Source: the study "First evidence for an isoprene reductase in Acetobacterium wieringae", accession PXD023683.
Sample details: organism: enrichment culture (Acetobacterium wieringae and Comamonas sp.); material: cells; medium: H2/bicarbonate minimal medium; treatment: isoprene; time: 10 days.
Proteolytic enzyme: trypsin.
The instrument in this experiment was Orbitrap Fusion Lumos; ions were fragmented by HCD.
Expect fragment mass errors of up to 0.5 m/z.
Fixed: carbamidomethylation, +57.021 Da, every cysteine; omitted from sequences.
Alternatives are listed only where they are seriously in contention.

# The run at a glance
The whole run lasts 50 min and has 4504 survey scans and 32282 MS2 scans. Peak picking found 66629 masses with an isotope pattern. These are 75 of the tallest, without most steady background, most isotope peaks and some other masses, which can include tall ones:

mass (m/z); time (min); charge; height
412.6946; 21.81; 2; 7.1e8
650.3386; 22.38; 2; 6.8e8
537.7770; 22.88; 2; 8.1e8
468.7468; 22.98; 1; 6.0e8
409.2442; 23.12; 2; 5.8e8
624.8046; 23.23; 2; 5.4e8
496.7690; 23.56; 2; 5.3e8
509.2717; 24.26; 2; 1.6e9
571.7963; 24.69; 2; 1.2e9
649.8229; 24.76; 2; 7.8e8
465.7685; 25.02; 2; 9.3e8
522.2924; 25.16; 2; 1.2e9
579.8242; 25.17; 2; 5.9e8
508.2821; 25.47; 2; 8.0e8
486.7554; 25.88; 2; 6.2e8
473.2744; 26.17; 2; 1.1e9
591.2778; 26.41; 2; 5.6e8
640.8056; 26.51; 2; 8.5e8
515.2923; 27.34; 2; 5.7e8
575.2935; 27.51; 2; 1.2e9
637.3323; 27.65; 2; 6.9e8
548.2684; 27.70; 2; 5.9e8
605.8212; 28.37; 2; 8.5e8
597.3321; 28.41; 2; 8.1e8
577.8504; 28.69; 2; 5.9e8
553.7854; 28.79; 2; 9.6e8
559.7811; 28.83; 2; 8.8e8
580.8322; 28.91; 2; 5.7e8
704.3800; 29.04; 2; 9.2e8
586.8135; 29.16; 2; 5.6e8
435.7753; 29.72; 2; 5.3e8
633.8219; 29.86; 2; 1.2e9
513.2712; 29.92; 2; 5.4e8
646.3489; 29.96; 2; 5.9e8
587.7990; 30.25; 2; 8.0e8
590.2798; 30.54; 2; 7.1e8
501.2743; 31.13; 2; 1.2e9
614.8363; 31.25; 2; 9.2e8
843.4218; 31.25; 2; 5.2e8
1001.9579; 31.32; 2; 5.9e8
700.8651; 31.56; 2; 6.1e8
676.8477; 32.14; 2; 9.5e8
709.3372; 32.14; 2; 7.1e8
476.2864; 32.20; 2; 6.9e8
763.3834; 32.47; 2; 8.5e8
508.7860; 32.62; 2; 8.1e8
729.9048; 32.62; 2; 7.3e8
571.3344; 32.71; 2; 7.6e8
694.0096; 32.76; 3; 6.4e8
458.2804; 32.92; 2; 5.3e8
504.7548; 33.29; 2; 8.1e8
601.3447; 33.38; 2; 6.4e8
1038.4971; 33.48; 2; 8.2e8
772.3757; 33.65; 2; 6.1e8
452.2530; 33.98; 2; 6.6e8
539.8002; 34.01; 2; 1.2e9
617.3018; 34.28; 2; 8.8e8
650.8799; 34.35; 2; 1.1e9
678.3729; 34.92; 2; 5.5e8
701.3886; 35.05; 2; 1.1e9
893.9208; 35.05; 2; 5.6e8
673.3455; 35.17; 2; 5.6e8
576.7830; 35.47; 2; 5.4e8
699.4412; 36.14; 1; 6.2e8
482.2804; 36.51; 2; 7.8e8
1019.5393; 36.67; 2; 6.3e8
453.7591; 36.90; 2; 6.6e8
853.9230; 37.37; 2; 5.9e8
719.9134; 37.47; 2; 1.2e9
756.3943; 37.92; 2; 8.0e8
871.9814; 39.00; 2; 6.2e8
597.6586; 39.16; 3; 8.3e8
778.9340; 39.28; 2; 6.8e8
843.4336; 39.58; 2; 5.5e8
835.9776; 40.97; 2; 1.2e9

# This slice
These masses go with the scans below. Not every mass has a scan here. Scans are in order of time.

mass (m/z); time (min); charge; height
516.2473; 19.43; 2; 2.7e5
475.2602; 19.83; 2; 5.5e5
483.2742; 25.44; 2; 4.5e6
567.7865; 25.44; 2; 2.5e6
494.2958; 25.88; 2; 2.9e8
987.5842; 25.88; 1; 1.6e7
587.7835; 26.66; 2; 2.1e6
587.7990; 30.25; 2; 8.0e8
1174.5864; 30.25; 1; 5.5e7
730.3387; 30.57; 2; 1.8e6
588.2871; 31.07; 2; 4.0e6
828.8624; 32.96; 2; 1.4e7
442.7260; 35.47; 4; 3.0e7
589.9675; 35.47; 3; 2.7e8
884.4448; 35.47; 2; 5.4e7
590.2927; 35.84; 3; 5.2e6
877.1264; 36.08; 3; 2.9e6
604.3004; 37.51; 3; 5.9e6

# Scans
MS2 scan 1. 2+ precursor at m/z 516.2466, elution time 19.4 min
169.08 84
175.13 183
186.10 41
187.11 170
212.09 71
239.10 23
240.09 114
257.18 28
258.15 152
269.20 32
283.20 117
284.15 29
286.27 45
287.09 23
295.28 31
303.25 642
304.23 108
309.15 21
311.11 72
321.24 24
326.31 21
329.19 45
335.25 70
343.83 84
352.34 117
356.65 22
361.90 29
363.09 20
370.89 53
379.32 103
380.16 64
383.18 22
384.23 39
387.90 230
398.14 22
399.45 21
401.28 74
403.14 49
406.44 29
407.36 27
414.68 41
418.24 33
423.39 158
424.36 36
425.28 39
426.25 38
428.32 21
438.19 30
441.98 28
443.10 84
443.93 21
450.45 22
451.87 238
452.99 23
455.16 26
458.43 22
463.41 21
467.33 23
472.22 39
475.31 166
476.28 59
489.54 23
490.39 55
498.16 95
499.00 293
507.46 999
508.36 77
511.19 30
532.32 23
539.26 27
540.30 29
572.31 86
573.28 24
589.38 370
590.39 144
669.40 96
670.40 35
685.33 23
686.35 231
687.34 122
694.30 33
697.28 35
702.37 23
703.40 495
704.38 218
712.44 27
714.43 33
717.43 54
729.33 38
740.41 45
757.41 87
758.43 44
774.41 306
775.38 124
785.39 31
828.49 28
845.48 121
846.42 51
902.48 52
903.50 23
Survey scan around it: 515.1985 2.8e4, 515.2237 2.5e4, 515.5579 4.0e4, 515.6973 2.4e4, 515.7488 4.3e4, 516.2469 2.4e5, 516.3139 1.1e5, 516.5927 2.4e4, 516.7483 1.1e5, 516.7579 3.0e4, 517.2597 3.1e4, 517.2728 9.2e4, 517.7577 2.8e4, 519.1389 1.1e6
Plausible peptides:
  EGAANNGDKR	0.99
Fragment ions: 507.46 p-H2O²⁺, 303.25 y2, 703.40 y6, 589.38 y5, 774.41 y7, 451.87 y9²⁺, 686.35 y6-NH3, 387.90 y7²⁺, 704.38 y6 13C, 175.13 y1, 187.11 b2, 475.31 y4, 423.39 y8²⁺, 258.15 b3, 590.39 y5 13C, 775.38 y7 13C, 687.34 y6-NH3 13C, 845.48 y8, 352.34 y6²⁺, 240.09 b3-H2O, 757.41 y7-NH3, 572.31 y5-NH3, 169.08 b2-H2O, 443.10 b5 or y9-H2O²⁺, 401.28 y3-NH3, 311.11 b4-H2O, 476.28 y4 13C, 902.48 y9, 846.42 y8 13C, 329.19 b4, 758.43 y7-NH3 13C, 425.28 b5-H2O, 729.33 b8, 418.24 y3, 540.30 b6-NH3, 539.26 b6-H2O, 573.28 y5-NH3 13C, 903.50 y9 13C, 685.33 y6-H2O

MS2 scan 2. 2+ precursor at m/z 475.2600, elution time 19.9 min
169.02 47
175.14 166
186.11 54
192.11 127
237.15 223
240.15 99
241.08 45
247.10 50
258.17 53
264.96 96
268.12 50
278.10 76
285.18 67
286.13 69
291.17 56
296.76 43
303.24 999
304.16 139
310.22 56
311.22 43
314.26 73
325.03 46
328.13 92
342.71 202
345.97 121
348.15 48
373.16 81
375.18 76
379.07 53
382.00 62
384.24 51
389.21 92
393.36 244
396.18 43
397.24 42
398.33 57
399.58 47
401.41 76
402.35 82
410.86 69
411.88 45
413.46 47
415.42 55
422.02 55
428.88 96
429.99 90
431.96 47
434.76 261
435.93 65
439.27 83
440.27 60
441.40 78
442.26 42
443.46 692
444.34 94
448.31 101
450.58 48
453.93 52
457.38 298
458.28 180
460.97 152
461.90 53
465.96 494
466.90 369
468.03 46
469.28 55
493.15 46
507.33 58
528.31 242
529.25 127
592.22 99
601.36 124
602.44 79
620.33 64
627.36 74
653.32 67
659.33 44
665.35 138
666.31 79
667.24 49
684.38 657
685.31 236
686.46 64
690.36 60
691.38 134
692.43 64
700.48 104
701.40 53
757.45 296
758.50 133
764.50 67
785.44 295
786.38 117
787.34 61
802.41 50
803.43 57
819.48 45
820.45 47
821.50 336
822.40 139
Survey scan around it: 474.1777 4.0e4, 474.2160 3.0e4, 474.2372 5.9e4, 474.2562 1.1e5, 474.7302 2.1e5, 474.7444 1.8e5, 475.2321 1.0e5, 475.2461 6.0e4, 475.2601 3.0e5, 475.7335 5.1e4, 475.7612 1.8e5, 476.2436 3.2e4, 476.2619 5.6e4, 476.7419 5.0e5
Plausible peptides:
  KGVGAVM(+15.99)GSK	0.95
Fragment ions: 465.96 p-H2O²⁺, 821.50 y9, 785.44 b9-H2O, 822.40 y9 13C, 665.35 y7, 786.38 b9-H2O 13C, 666.31 y7 13C, 314.26 a4, 285.18 b3, 764.50 y8, 291.17 y3, 186.11 b2, 659.33 b7

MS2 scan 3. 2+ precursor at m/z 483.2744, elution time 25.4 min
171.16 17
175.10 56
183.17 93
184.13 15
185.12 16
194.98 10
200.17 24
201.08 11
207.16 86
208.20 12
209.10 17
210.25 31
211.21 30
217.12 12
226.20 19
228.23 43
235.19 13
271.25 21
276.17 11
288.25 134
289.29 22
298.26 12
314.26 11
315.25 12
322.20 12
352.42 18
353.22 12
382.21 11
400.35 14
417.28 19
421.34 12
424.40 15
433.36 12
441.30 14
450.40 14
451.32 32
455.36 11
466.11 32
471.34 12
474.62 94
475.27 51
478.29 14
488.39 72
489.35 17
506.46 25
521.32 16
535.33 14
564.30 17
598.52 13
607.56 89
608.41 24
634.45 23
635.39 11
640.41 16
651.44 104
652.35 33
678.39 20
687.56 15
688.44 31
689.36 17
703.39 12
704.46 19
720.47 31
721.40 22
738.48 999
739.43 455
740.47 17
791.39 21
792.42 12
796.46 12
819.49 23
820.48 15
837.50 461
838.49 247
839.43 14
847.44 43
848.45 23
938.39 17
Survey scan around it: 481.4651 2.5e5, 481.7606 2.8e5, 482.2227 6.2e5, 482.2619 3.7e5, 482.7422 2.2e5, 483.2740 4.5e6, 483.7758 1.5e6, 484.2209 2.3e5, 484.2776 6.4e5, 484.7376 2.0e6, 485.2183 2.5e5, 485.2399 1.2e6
Plausible peptides:
  KVSYAELR	0.99
Fragment ions: 738.48 y6, 837.50 y7, 739.43 y6 13C, 838.49 y7 13C, 288.25 y2, 651.44 y5, 474.62 p-H2O²⁺, 488.39 y4, 175.10 y1, 228.23 b2, 652.35 y5 13C, 720.47 y6-H2O, 210.25 b2-H2O, 200.17 a2, 634.45 y5-NH3, 819.49 y7-H2O, 271.25 y2-NH3, 791.39 b7, 489.35 y4 13C, 792.42 b7 13C, 635.39 y5-NH3 13C

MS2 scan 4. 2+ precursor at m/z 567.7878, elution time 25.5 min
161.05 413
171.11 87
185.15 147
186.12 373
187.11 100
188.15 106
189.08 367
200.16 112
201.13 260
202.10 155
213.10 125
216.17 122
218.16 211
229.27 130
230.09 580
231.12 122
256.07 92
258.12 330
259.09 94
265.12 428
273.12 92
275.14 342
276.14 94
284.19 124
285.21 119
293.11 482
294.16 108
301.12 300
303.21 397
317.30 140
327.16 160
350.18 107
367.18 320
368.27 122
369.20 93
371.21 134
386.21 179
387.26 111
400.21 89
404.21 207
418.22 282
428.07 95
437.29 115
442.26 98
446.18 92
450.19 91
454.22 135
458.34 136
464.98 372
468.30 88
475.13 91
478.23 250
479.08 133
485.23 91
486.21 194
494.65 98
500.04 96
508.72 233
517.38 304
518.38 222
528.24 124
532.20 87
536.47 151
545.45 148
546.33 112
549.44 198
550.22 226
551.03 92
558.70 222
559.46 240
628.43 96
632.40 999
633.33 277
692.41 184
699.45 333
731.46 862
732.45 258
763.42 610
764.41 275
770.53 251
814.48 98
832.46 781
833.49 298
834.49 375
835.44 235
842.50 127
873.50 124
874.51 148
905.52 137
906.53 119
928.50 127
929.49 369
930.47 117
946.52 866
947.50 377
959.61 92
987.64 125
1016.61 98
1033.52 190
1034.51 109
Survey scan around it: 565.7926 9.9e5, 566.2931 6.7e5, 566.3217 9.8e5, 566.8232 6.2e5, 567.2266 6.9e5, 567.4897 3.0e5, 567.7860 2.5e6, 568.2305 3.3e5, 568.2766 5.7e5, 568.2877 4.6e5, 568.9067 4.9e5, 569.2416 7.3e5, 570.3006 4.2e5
Plausible peptides:
  TSNTVDVDGVK	0.99
Fragment ions: 632.40 y6, 946.52 y9, 731.46 y7, 832.46 y8, 161.05 a2, 303.21 y3 or b3, 947.50 y9 13C, 189.08 b2, 275.14 a3, 517.38 y5, 833.49 y8 13C, 418.22 y4, 633.33 y6 13C, 732.45 y7 13C, 404.21 b4, 1033.52 y10, 386.21 b4-H2O, 928.50 y9-H2O, 1034.51 y10 13C, 814.48 y8-H2O or b8-H2O, 171.11 b2-H2O

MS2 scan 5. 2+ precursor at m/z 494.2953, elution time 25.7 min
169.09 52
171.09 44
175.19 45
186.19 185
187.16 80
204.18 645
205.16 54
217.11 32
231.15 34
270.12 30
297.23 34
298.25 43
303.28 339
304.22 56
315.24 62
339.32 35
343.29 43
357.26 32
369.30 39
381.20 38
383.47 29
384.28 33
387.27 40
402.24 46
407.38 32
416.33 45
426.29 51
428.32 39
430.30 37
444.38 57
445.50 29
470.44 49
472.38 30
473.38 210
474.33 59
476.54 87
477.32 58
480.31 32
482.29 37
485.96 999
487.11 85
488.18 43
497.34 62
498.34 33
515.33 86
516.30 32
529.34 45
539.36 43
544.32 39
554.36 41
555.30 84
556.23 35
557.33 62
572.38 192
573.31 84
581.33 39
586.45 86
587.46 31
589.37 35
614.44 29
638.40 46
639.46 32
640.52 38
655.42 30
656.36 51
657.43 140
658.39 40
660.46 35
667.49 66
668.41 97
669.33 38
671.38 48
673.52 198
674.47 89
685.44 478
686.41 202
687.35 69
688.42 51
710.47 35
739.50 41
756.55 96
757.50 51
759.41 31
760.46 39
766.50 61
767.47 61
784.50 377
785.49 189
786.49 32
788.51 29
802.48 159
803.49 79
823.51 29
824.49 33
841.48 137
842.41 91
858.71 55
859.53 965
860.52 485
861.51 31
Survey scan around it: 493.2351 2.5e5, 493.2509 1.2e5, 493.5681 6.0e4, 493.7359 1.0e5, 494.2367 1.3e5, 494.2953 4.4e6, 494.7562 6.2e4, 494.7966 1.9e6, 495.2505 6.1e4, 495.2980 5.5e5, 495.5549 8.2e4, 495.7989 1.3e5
Plausible peptides:
  KGESIGIVGK	0.99
Fragment ions: 859.53 y9, 204.18 y2, 860.52 y9 13C, 685.44 b7, 784.50 b8, 303.28 y3, 473.38 y5, 686.41 b7 13C, 673.52 y7, 572.38 b6, 186.19 b2, 802.48 y8, 657.43 a7, 841.48 b9, 668.41 b7-NH3, 756.55 a8, 842.41 b9 13C, 674.47 y7 13C, 586.45 y6, 515.33 b5, 573.31 b6 13C, 555.30 b6-NH3, 803.49 y8 13C, 667.49 b7-H2O, 497.34 b5-H2O, 315.24 b3, 767.47 b8-NH3, 766.50 b8-H2O, 474.33 y5 13C, 169.09 b2-NH3, 402.24 b4, 416.33 y4, 298.25 b3-NH3, 554.36 b6-H2O, 669.33 b7-NH3 13C, 556.23 b6-NH3 13C, 297.23 b3-H2O, 384.28 b4-H2O, 824.49 b9-NH3, 516.30 b5 13C, 587.46 y6 13C, 655.42 y7-H2O, 823.51 b9-H2O

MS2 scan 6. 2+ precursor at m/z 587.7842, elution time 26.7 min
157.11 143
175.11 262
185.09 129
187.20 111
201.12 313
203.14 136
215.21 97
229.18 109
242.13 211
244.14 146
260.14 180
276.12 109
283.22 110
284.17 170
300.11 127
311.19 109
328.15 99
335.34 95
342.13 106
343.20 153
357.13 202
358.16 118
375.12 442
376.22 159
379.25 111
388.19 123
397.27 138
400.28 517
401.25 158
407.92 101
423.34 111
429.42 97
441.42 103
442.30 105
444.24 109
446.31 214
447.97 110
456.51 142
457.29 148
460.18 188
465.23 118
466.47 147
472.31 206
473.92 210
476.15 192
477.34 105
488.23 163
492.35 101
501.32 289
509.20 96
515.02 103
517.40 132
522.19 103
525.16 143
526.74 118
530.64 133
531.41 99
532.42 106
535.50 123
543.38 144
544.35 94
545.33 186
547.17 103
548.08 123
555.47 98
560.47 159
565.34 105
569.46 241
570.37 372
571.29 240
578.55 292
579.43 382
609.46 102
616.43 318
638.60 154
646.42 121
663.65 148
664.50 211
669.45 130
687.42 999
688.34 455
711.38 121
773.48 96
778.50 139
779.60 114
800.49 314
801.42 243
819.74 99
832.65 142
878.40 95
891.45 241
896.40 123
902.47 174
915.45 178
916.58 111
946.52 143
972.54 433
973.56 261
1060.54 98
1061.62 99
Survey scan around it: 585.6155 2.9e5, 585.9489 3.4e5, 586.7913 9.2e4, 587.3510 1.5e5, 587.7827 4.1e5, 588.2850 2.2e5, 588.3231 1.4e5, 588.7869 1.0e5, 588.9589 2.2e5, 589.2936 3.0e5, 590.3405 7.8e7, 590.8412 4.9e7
Plausible peptides:
  N(+0.98)SGDIADTPGVK	0.90
Fragment ions: 687.42 y7, 400.28 y4, 688.34 y7 13C, 375.12 b4, 972.54 y10, 616.43 y6, 800.49 y8, 501.32 y5, 175.11 a2, 973.56 y10 13C, 242.13 b3-H2O, 357.13 b4-H2O, 260.14 b3, 915.45 y9, 488.23 b5, 376.22 b4 13C, 401.25 y4 13C, 203.14 b2, 185.09 b2-H2O, 916.58 y9 13C, 229.18 y2-NH3

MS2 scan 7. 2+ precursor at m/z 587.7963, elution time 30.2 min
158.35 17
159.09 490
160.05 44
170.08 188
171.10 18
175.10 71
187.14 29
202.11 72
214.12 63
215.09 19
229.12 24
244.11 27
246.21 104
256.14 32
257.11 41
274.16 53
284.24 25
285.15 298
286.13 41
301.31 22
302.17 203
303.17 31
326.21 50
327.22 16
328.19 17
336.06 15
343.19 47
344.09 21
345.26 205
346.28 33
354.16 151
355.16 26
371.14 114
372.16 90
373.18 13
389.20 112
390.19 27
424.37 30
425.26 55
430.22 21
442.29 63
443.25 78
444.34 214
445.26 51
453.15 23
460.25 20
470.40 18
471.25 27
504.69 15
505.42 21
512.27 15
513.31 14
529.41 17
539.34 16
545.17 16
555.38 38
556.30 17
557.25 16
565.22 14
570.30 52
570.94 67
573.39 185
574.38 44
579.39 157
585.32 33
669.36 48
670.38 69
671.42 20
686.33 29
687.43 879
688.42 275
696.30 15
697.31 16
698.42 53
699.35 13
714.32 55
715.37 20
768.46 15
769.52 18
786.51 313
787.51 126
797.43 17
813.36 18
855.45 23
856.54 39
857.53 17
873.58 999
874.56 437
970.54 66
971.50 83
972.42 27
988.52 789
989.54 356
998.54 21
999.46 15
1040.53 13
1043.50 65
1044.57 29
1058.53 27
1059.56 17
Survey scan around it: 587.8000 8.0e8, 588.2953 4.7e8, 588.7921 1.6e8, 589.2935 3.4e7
Plausible peptides:
  WDSVNEVVAR	0.99
Fragment ions: 873.58 y8, 687.43 y6, 988.52 y9, 874.56 y8 13C, 989.54 y9 13C, 786.51 y7, 285.15 b2-NH3, 688.42 y6 13C, 444.34 y4, 345.26 y3, 302.17 b2, 573.39 y5, 787.51 y7 13C, 371.14 b3-H2O, 389.20 b3, 246.21 y2, 971.50 y9-NH3, 175.10 y1, 670.38 y6-NH3, 970.54 y9-H2O, 714.32 b6-NH3, 274.16 a2, 445.26 y4 13C, 669.36 y6-H2O, 856.54 y8-NH3, 555.38 y5-H2O, 585.32 b5-NH3, 390.19 b3 13C, 972.42 y9-NH3 13C, 284.24 b2-H2O, 855.45 y8-H2O, 671.42 y6-NH3 13C, 715.37 b6-NH3 13C, 857.53 y8-NH3 13C, 556.30 y5-H2O 13C

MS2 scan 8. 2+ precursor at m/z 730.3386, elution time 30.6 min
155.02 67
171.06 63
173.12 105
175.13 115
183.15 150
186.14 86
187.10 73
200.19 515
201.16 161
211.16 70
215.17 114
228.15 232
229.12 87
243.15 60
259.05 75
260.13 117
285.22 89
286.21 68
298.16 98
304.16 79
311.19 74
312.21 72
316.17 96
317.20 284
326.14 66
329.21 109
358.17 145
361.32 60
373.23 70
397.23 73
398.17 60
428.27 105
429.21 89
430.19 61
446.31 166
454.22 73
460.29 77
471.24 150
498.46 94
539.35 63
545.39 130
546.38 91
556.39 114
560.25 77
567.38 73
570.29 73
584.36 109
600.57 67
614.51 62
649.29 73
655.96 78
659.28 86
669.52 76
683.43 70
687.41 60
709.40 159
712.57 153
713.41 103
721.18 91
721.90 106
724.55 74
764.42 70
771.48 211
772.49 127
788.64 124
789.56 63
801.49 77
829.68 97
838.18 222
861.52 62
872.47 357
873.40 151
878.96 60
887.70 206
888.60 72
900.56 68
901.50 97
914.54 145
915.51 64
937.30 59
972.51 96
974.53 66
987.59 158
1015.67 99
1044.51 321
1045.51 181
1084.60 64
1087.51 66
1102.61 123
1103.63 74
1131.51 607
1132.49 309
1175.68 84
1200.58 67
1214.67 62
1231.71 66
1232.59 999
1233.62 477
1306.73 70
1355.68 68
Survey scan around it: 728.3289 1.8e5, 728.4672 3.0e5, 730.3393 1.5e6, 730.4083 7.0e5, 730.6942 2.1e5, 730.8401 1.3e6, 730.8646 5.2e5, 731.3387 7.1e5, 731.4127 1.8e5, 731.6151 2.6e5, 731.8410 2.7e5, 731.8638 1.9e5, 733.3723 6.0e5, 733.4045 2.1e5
Plausible peptides:
  NLTSGDYYIEER	0.99
Fragment ions: 1232.59 y10, 1131.51 y9, 200.19 a2, 1233.62 y10 13C, 872.47 y6, 1044.51 y8, 1132.49 y9 13C, 228.15 b2, 1045.51 y8 13C, 709.40 y5, 987.59 y7, 873.40 y6 13C, 914.54 b8, 175.13 y1, 329.21 b3, 721.18 p-H2O²⁺, 304.16 y2, 311.19 b3-H2O, 570.29 b6-H2O, 211.16 b2-NH3, 915.51 b8 13C, 1214.67 y10-H2O

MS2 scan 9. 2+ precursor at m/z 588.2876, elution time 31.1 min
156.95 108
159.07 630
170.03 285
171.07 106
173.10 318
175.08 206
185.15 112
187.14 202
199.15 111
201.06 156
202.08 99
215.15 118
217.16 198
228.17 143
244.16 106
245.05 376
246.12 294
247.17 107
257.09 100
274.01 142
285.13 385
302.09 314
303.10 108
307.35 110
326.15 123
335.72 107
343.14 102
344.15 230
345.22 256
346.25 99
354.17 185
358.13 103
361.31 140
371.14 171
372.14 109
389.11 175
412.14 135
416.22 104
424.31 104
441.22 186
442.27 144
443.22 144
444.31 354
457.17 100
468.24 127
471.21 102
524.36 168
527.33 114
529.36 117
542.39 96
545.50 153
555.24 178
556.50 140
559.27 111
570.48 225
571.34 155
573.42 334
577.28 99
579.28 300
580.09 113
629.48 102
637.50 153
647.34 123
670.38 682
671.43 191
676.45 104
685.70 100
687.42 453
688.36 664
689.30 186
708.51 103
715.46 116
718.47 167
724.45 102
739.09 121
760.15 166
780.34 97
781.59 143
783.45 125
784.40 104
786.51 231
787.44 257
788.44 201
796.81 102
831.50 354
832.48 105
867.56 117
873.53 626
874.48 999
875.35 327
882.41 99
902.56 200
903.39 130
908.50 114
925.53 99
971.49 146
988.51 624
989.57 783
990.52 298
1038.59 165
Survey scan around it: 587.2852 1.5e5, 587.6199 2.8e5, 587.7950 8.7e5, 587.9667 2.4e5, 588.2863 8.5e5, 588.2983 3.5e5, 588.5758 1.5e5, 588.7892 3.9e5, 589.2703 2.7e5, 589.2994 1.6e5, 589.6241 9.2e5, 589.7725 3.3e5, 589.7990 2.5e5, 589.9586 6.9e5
Relative to scan 7, this peptide measures about 0.98 Da heavier. The peaks in common include scan 7's b2, b3, y1, y2, y3, y4 and y5.
Plausible peptides:
  WDSVN(+0.98)EVVAR	0.95
Fragment ions: 874.48 y8, 989.57 y9, 688.36 y6, 444.31 y4, 831.50 b7, 573.42 y5, 875.35 y8 13C, 302.09 b2, 579.28 p-H2O²⁺, 990.52 y9 13C, 246.12 y2, 787.44 y7, 345.22 y3, 175.08 y1, 689.30 y6 13C, 389.11 b3, 371.14 b3-H2O, 971.49 y9-H2O, 228.17 y2-H2O, 832.48 b7 13C

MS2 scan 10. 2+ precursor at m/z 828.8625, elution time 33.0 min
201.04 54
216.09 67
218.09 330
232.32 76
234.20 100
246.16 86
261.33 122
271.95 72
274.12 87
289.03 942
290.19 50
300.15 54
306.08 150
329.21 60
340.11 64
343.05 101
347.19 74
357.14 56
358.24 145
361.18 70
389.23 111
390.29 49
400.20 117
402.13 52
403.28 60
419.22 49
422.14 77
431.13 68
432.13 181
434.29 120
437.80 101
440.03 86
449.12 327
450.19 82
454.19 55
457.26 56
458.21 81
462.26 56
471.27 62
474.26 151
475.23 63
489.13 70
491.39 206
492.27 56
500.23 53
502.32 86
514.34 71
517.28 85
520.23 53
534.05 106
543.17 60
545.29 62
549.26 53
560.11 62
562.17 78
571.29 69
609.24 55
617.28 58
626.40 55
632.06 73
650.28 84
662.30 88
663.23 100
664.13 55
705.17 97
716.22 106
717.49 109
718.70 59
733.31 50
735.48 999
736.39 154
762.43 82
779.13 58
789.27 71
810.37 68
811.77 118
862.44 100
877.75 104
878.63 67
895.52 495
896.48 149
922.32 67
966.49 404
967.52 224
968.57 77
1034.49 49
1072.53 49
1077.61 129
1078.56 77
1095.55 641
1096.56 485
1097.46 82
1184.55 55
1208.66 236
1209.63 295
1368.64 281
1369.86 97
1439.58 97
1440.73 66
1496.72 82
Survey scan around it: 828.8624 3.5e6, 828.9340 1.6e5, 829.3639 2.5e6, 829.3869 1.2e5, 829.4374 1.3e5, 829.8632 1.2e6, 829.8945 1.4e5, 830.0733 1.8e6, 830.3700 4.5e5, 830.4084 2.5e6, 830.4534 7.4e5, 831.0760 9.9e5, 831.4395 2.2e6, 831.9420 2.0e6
Plausible peptides:
  CGACIEACPFGSISK	0.99
Fragment ions: 735.48 y7, 289.03 b3, 1095.55 y10, 895.52 y8, 1096.56 y10 13C, 966.49 y9, 218.09 b2, 449.12 b4, 1368.64 y12, 1208.66 y11, 967.52 y9 13C, 491.39 y5, 432.13 b4-NH3, 736.39 y7 13C, 474.26 y5-NH3, 896.48 y8 13C, 1077.61 y10-H2O, 434.29 y4, 717.49 y7-H2O, 663.23 a6, 234.20 y2, 1439.58 y13, 1496.72 y14, 450.19 b4 13C, 762.43 b7, 562.17 b5, 347.19 y3, 431.13 b4-H2O, 922.32 b8, 216.09 y2-H2O, 1440.73 y13 13C, 475.23 y5-NH3 13C, 329.21 y3-H2O, 492.27 y5 13C

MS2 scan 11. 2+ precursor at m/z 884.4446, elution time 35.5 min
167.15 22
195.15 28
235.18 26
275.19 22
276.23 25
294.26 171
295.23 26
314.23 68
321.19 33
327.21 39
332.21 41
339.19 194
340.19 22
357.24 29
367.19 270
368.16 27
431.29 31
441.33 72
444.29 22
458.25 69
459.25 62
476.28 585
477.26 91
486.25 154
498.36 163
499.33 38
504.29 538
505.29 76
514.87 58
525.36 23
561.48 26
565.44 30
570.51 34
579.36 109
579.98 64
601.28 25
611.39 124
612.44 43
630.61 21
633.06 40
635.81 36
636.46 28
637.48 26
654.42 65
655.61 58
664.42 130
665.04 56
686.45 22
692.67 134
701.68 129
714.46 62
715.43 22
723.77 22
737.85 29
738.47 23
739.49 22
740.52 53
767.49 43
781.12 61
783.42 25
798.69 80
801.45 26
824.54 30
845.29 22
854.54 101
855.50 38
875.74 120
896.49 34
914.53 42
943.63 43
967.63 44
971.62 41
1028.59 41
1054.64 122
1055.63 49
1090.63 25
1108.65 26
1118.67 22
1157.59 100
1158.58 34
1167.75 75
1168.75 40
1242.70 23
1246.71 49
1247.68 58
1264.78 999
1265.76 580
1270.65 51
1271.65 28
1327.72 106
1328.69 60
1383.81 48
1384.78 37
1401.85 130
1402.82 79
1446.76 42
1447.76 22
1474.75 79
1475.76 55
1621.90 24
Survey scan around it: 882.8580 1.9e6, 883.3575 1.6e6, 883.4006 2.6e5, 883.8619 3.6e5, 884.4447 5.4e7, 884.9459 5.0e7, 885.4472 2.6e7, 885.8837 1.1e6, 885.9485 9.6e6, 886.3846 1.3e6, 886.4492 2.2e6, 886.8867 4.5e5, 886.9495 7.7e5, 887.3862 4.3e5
Plausible peptides:
  GDGHHPLSINELGFFK	0.99
Fragment ions: 1264.78 y11, 476.28 a5, 1265.76 y11 13C, 504.29 b5, 367.19 b4, 339.19 a4, 294.26 y2, 498.36 y4, 486.25 b5-H2O, 692.67 y12-H2O²⁺, 664.42 b13²⁺, 1401.85 y12, 701.68 y12²⁺, 611.39 y5, 1054.64 y9, 875.74 p-H2O²⁺, 579.36 b11²⁺, 1327.72 b13, 854.54 y7, 1157.59 b11, 798.69 y14²⁺, 1402.82 y12 13C, 1474.75 b14, 505.29 b5 13C, 1167.75 y10, 441.33 y3, 714.46 b7, 1328.69 b13 13C, 1475.76 b14 13C, 740.52 y6, 1270.65 b12, 1055.63 y9 13C, 1246.71 y11-H2O, 1383.81 y12-H2O, 967.63 y8, 612.44 y5 13C, 914.53 b9, 1446.76 a14, 1028.59 b10, 1168.75 y10 13C, 855.50 y7 13C, 499.33 y4 13C, 1158.58 b11 13C, 896.49 b9-H2O, 1271.65 b12 13C, 368.16 b4 13C, 801.45 b8, 783.42 b8-H2O, 601.28 b6, 276.23 y2-H2O, 1621.90 b15, 1242.70 a12, 686.45 a7, 715.43 b7 13C

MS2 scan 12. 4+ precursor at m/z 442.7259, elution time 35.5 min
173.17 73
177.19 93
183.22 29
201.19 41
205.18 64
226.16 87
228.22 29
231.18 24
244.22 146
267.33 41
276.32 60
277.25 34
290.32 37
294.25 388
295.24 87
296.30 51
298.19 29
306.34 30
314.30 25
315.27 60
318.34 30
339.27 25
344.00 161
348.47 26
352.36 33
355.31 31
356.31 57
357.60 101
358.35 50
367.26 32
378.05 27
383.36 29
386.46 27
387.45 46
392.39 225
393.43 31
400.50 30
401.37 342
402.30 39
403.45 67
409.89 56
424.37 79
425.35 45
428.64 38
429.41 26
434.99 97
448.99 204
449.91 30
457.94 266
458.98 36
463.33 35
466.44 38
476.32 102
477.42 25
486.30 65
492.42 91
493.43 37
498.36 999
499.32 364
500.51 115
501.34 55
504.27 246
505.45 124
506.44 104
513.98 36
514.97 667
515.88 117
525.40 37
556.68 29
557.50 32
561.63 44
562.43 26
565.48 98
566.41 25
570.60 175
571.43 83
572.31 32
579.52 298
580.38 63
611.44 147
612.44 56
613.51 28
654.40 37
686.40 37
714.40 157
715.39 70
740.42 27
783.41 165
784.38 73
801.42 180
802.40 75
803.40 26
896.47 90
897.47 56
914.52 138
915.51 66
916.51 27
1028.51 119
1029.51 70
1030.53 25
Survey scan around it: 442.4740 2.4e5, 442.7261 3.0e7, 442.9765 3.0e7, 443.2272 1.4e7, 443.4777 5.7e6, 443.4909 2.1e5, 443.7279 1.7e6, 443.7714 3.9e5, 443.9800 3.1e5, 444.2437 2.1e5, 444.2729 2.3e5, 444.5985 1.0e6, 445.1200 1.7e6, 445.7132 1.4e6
The same neutral mass as scan 11, in a different charge state and at about the same time. Recurring here: scan 11's b8, b9, b10, b11²⁺, y2, y4, y5 and y6.
Plausible peptides:
  GDGHHPLSINELGFFK	0.99
Fragment ions: 498.36 y4, 514.97 b10²⁺, 294.25 y2, 499.32 y4 13C, 401.37 b8²⁺, 579.52 b11²⁺, 457.94 b9²⁺, 504.27 b5, 392.39 b8-H2O²⁺, 448.99 b9-H2O²⁺, 801.42 b8, 783.41 b8-H2O, 714.40 b7, 611.44 y5, 914.52 b9, 1028.51 b10, 492.42 b14³⁺, 896.47 b9-H2O, 802.40 b8 13C, 784.38 b8-H2O 13C, 173.17 b2, 1029.51 b10 13C, 715.39 b7 13C, 915.51 b9 13C, 612.44 y5 13C, 897.47 b9-H2O 13C, 367.26 b4, 740.42 y6

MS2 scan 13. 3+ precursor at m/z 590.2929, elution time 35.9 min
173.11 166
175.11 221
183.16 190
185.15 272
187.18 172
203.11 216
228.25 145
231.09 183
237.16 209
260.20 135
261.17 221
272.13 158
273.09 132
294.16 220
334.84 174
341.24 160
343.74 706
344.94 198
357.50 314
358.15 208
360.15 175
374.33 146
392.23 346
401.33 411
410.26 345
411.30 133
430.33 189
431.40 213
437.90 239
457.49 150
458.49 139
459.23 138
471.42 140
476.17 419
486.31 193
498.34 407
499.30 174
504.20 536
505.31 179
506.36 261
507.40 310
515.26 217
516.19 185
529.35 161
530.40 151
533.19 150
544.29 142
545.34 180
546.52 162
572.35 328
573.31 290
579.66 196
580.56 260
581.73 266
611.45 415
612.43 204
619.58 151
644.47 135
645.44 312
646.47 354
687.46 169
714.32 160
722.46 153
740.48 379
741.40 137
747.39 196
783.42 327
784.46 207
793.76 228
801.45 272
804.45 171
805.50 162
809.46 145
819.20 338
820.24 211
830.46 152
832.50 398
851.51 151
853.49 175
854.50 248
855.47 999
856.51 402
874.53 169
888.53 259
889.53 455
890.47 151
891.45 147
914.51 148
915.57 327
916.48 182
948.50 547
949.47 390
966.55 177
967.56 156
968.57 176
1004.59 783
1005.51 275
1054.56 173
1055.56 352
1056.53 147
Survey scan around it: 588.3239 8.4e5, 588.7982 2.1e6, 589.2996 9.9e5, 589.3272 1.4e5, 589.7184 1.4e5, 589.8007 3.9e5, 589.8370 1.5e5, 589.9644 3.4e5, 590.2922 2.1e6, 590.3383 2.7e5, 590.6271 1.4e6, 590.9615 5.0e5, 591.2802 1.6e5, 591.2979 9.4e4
Compared with scan 11, this peptide measures about 0.98 Da heavier. Shared peaks include that scan's b5, b7, b8, b9, y2, y4, y5 and y6.
Plausible peptides:
  GDGHHPLSIN(+0.98)ELGFFK	0.98
Fragment ions: 855.47 y7, 504.20 b5, 611.45 y5, 401.33 b8²⁺, 498.34 y4, 740.48 y6, 1055.56 y9, 801.45 b8, 294.16 y2, 515.26 b10²⁺, 612.43 y5 13C, 505.31 b5 13C, 968.57 y8, 499.30 y4 13C, 173.11 b2, 714.32 b7, 722.46 y6-H2O, 914.51 b9, 1056.53 y9 13C, 741.40 y6 13C

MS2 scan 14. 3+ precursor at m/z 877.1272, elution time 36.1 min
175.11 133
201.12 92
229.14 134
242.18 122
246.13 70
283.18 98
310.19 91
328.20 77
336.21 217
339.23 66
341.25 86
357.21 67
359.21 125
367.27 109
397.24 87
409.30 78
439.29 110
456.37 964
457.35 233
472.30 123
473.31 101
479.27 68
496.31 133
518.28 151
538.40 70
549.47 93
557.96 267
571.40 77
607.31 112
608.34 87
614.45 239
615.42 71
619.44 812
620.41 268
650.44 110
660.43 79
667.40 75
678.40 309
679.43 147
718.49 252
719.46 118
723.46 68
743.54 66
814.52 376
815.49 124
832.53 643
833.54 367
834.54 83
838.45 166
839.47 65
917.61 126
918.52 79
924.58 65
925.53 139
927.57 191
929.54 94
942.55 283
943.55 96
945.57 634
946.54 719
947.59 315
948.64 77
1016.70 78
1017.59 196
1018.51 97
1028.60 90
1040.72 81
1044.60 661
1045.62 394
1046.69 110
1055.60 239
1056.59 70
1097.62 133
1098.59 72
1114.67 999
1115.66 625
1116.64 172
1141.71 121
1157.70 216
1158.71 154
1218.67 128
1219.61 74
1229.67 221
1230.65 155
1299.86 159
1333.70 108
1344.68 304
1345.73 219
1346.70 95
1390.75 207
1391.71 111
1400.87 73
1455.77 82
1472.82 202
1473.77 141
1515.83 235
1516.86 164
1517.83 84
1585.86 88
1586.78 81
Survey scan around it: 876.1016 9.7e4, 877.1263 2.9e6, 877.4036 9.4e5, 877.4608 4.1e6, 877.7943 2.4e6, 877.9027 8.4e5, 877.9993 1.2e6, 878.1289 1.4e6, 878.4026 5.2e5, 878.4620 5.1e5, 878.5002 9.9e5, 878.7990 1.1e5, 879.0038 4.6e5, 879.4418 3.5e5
Plausible peptides:
  KLYSDAPGIVLQDDPANNVYPLAR	0.99
Fragment ions: 1114.67 y10, 456.37 y4, 619.44 y5, 946.54 y8, 1044.60 b10, 832.53 y7, 945.57 b9, 1115.66 y10 13C, 1045.62 b10 13C, 814.52 y7-H2O or b8-H2O, 833.54 y7 13C, 947.59 y8 13C, 678.40 b6, 1344.68 y12, 620.41 y5 13C, 557.96 y10²⁺, 718.49 y6, 1515.83 b14, 457.35 y4 13C, 1229.67 y11, 1345.73 y12 13C, 1157.70 b11, 1472.82 y13, 1017.59 y9, 927.57 b9-H2O, 1516.86 b14 13C, 1230.65 y11 13C, 1158.71 b11 13C, 679.43 b6 13C, 1473.77 y13 13C, 175.11 y1, 1097.62 y10-NH3, 917.61 a9, 359.21 y3, 242.18 b2, 719.46 y6 13C, 607.31 b5, 650.44 a6, 439.29 y4-NH3, 1018.51 y9 13C, 929.54 y8-NH3, 1585.86 y14, 341.25 y3-H2O, 1455.77 y13-NH3, 1586.78 y14 13C, 660.43 b6-H2O, 1016.70 a10, 1400.87 b13, 1098.59 y10-NH3 13C, 246.13 y2

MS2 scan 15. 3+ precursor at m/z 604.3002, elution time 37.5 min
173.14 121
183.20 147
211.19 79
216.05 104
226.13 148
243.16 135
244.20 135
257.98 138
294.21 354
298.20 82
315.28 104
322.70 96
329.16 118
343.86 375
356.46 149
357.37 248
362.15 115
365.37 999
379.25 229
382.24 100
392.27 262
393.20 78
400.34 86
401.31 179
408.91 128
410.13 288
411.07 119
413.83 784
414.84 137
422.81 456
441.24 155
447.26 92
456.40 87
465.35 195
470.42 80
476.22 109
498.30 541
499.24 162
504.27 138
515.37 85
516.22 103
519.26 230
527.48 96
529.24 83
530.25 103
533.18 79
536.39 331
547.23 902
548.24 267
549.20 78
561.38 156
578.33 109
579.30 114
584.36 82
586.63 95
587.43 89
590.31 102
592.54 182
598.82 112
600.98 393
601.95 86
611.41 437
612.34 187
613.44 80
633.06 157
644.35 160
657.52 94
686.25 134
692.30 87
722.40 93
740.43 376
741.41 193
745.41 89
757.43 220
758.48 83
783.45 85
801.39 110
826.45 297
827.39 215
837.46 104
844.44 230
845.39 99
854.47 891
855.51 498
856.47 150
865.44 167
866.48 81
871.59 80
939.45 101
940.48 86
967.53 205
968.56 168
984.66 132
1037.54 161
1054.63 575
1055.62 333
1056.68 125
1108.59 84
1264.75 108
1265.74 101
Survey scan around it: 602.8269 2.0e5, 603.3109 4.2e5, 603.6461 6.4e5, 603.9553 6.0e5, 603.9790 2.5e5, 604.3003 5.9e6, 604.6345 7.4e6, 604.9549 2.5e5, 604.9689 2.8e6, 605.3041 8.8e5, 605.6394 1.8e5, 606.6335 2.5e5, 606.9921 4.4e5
Relative to scan 11, this peptide measures about 43.00 Da heavier. The peaks in common include scan 11's y3, y4, y5, y6, y7, y8, y9 and y11. Shifted by that mass: that scan's b4 to 410.13, b5 to 547.23, b6 to 644.35, b7 to 757.43, b8 to 844.44.
Plausible peptides:
  (+43.01)-GDGHHPLSINELGFFK	0.80
Fragment ions: 547.23 b5, 854.47 y7, 413.83 b8-H2O²⁺, 1054.63 y9, 498.30 y4, 855.51 y7 13C, 422.81 b8²⁺, 611.41 y5, 600.98 b11²⁺, 740.43 y6, 294.21 y2, 1055.62 y9 13C, 536.39 b10²⁺, 410.13 b4, 548.24 b5 13C, 844.44 b8, 379.25 b7²⁺, 757.43 b7, 967.53 y8, 741.41 y6 13C, 612.34 y5 13C, 499.24 y4 13C, 644.35 b6, 633.06 y11²⁺, 441.24 y3, 1264.75 y11, 216.05 b2, 837.46 y7-NH3, 939.45 b9-H2O, 1265.74 y11 13C, 845.39 b8 13C, 322.70 b6²⁺, 657.52 b12²⁺, 722.40 y6-H2O, 529.24 b5-H2O, 758.48 b7 13C, 584.36 y10²⁺, 470.42 b9-H2O²⁺

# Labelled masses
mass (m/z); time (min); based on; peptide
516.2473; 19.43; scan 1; EGAANNGDKR
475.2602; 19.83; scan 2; KGVGAVM(+15.99)GSK
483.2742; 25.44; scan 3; KVSYAELR
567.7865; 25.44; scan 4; TSNTVDVDGVK
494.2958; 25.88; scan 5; KGESIGIVGK
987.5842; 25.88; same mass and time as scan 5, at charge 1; KGESIGIVGK
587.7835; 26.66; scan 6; N(+0.98)SGDIADTPGVK
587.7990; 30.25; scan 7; WDSVNEVVAR
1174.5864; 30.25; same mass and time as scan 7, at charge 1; WDSVNEVVAR
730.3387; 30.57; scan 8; NLTSGDYYIEER
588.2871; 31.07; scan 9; WDSVN(+0.98)EVVAR
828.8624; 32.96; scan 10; CGACIEACPFGSISK
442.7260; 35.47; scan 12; GDGHHPLSINELGFFK
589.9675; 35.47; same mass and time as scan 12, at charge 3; GDGHHPLSINELGFFK
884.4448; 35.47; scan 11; GDGHHPLSINELGFFK
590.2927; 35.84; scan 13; GDGHHPLSIN(+0.98)ELGFFK
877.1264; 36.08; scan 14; KLYSDAPGIVLQDDPANNVYPLAR
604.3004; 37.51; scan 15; (+43.01)-GDGHHPLSINELGFFK (uncertain)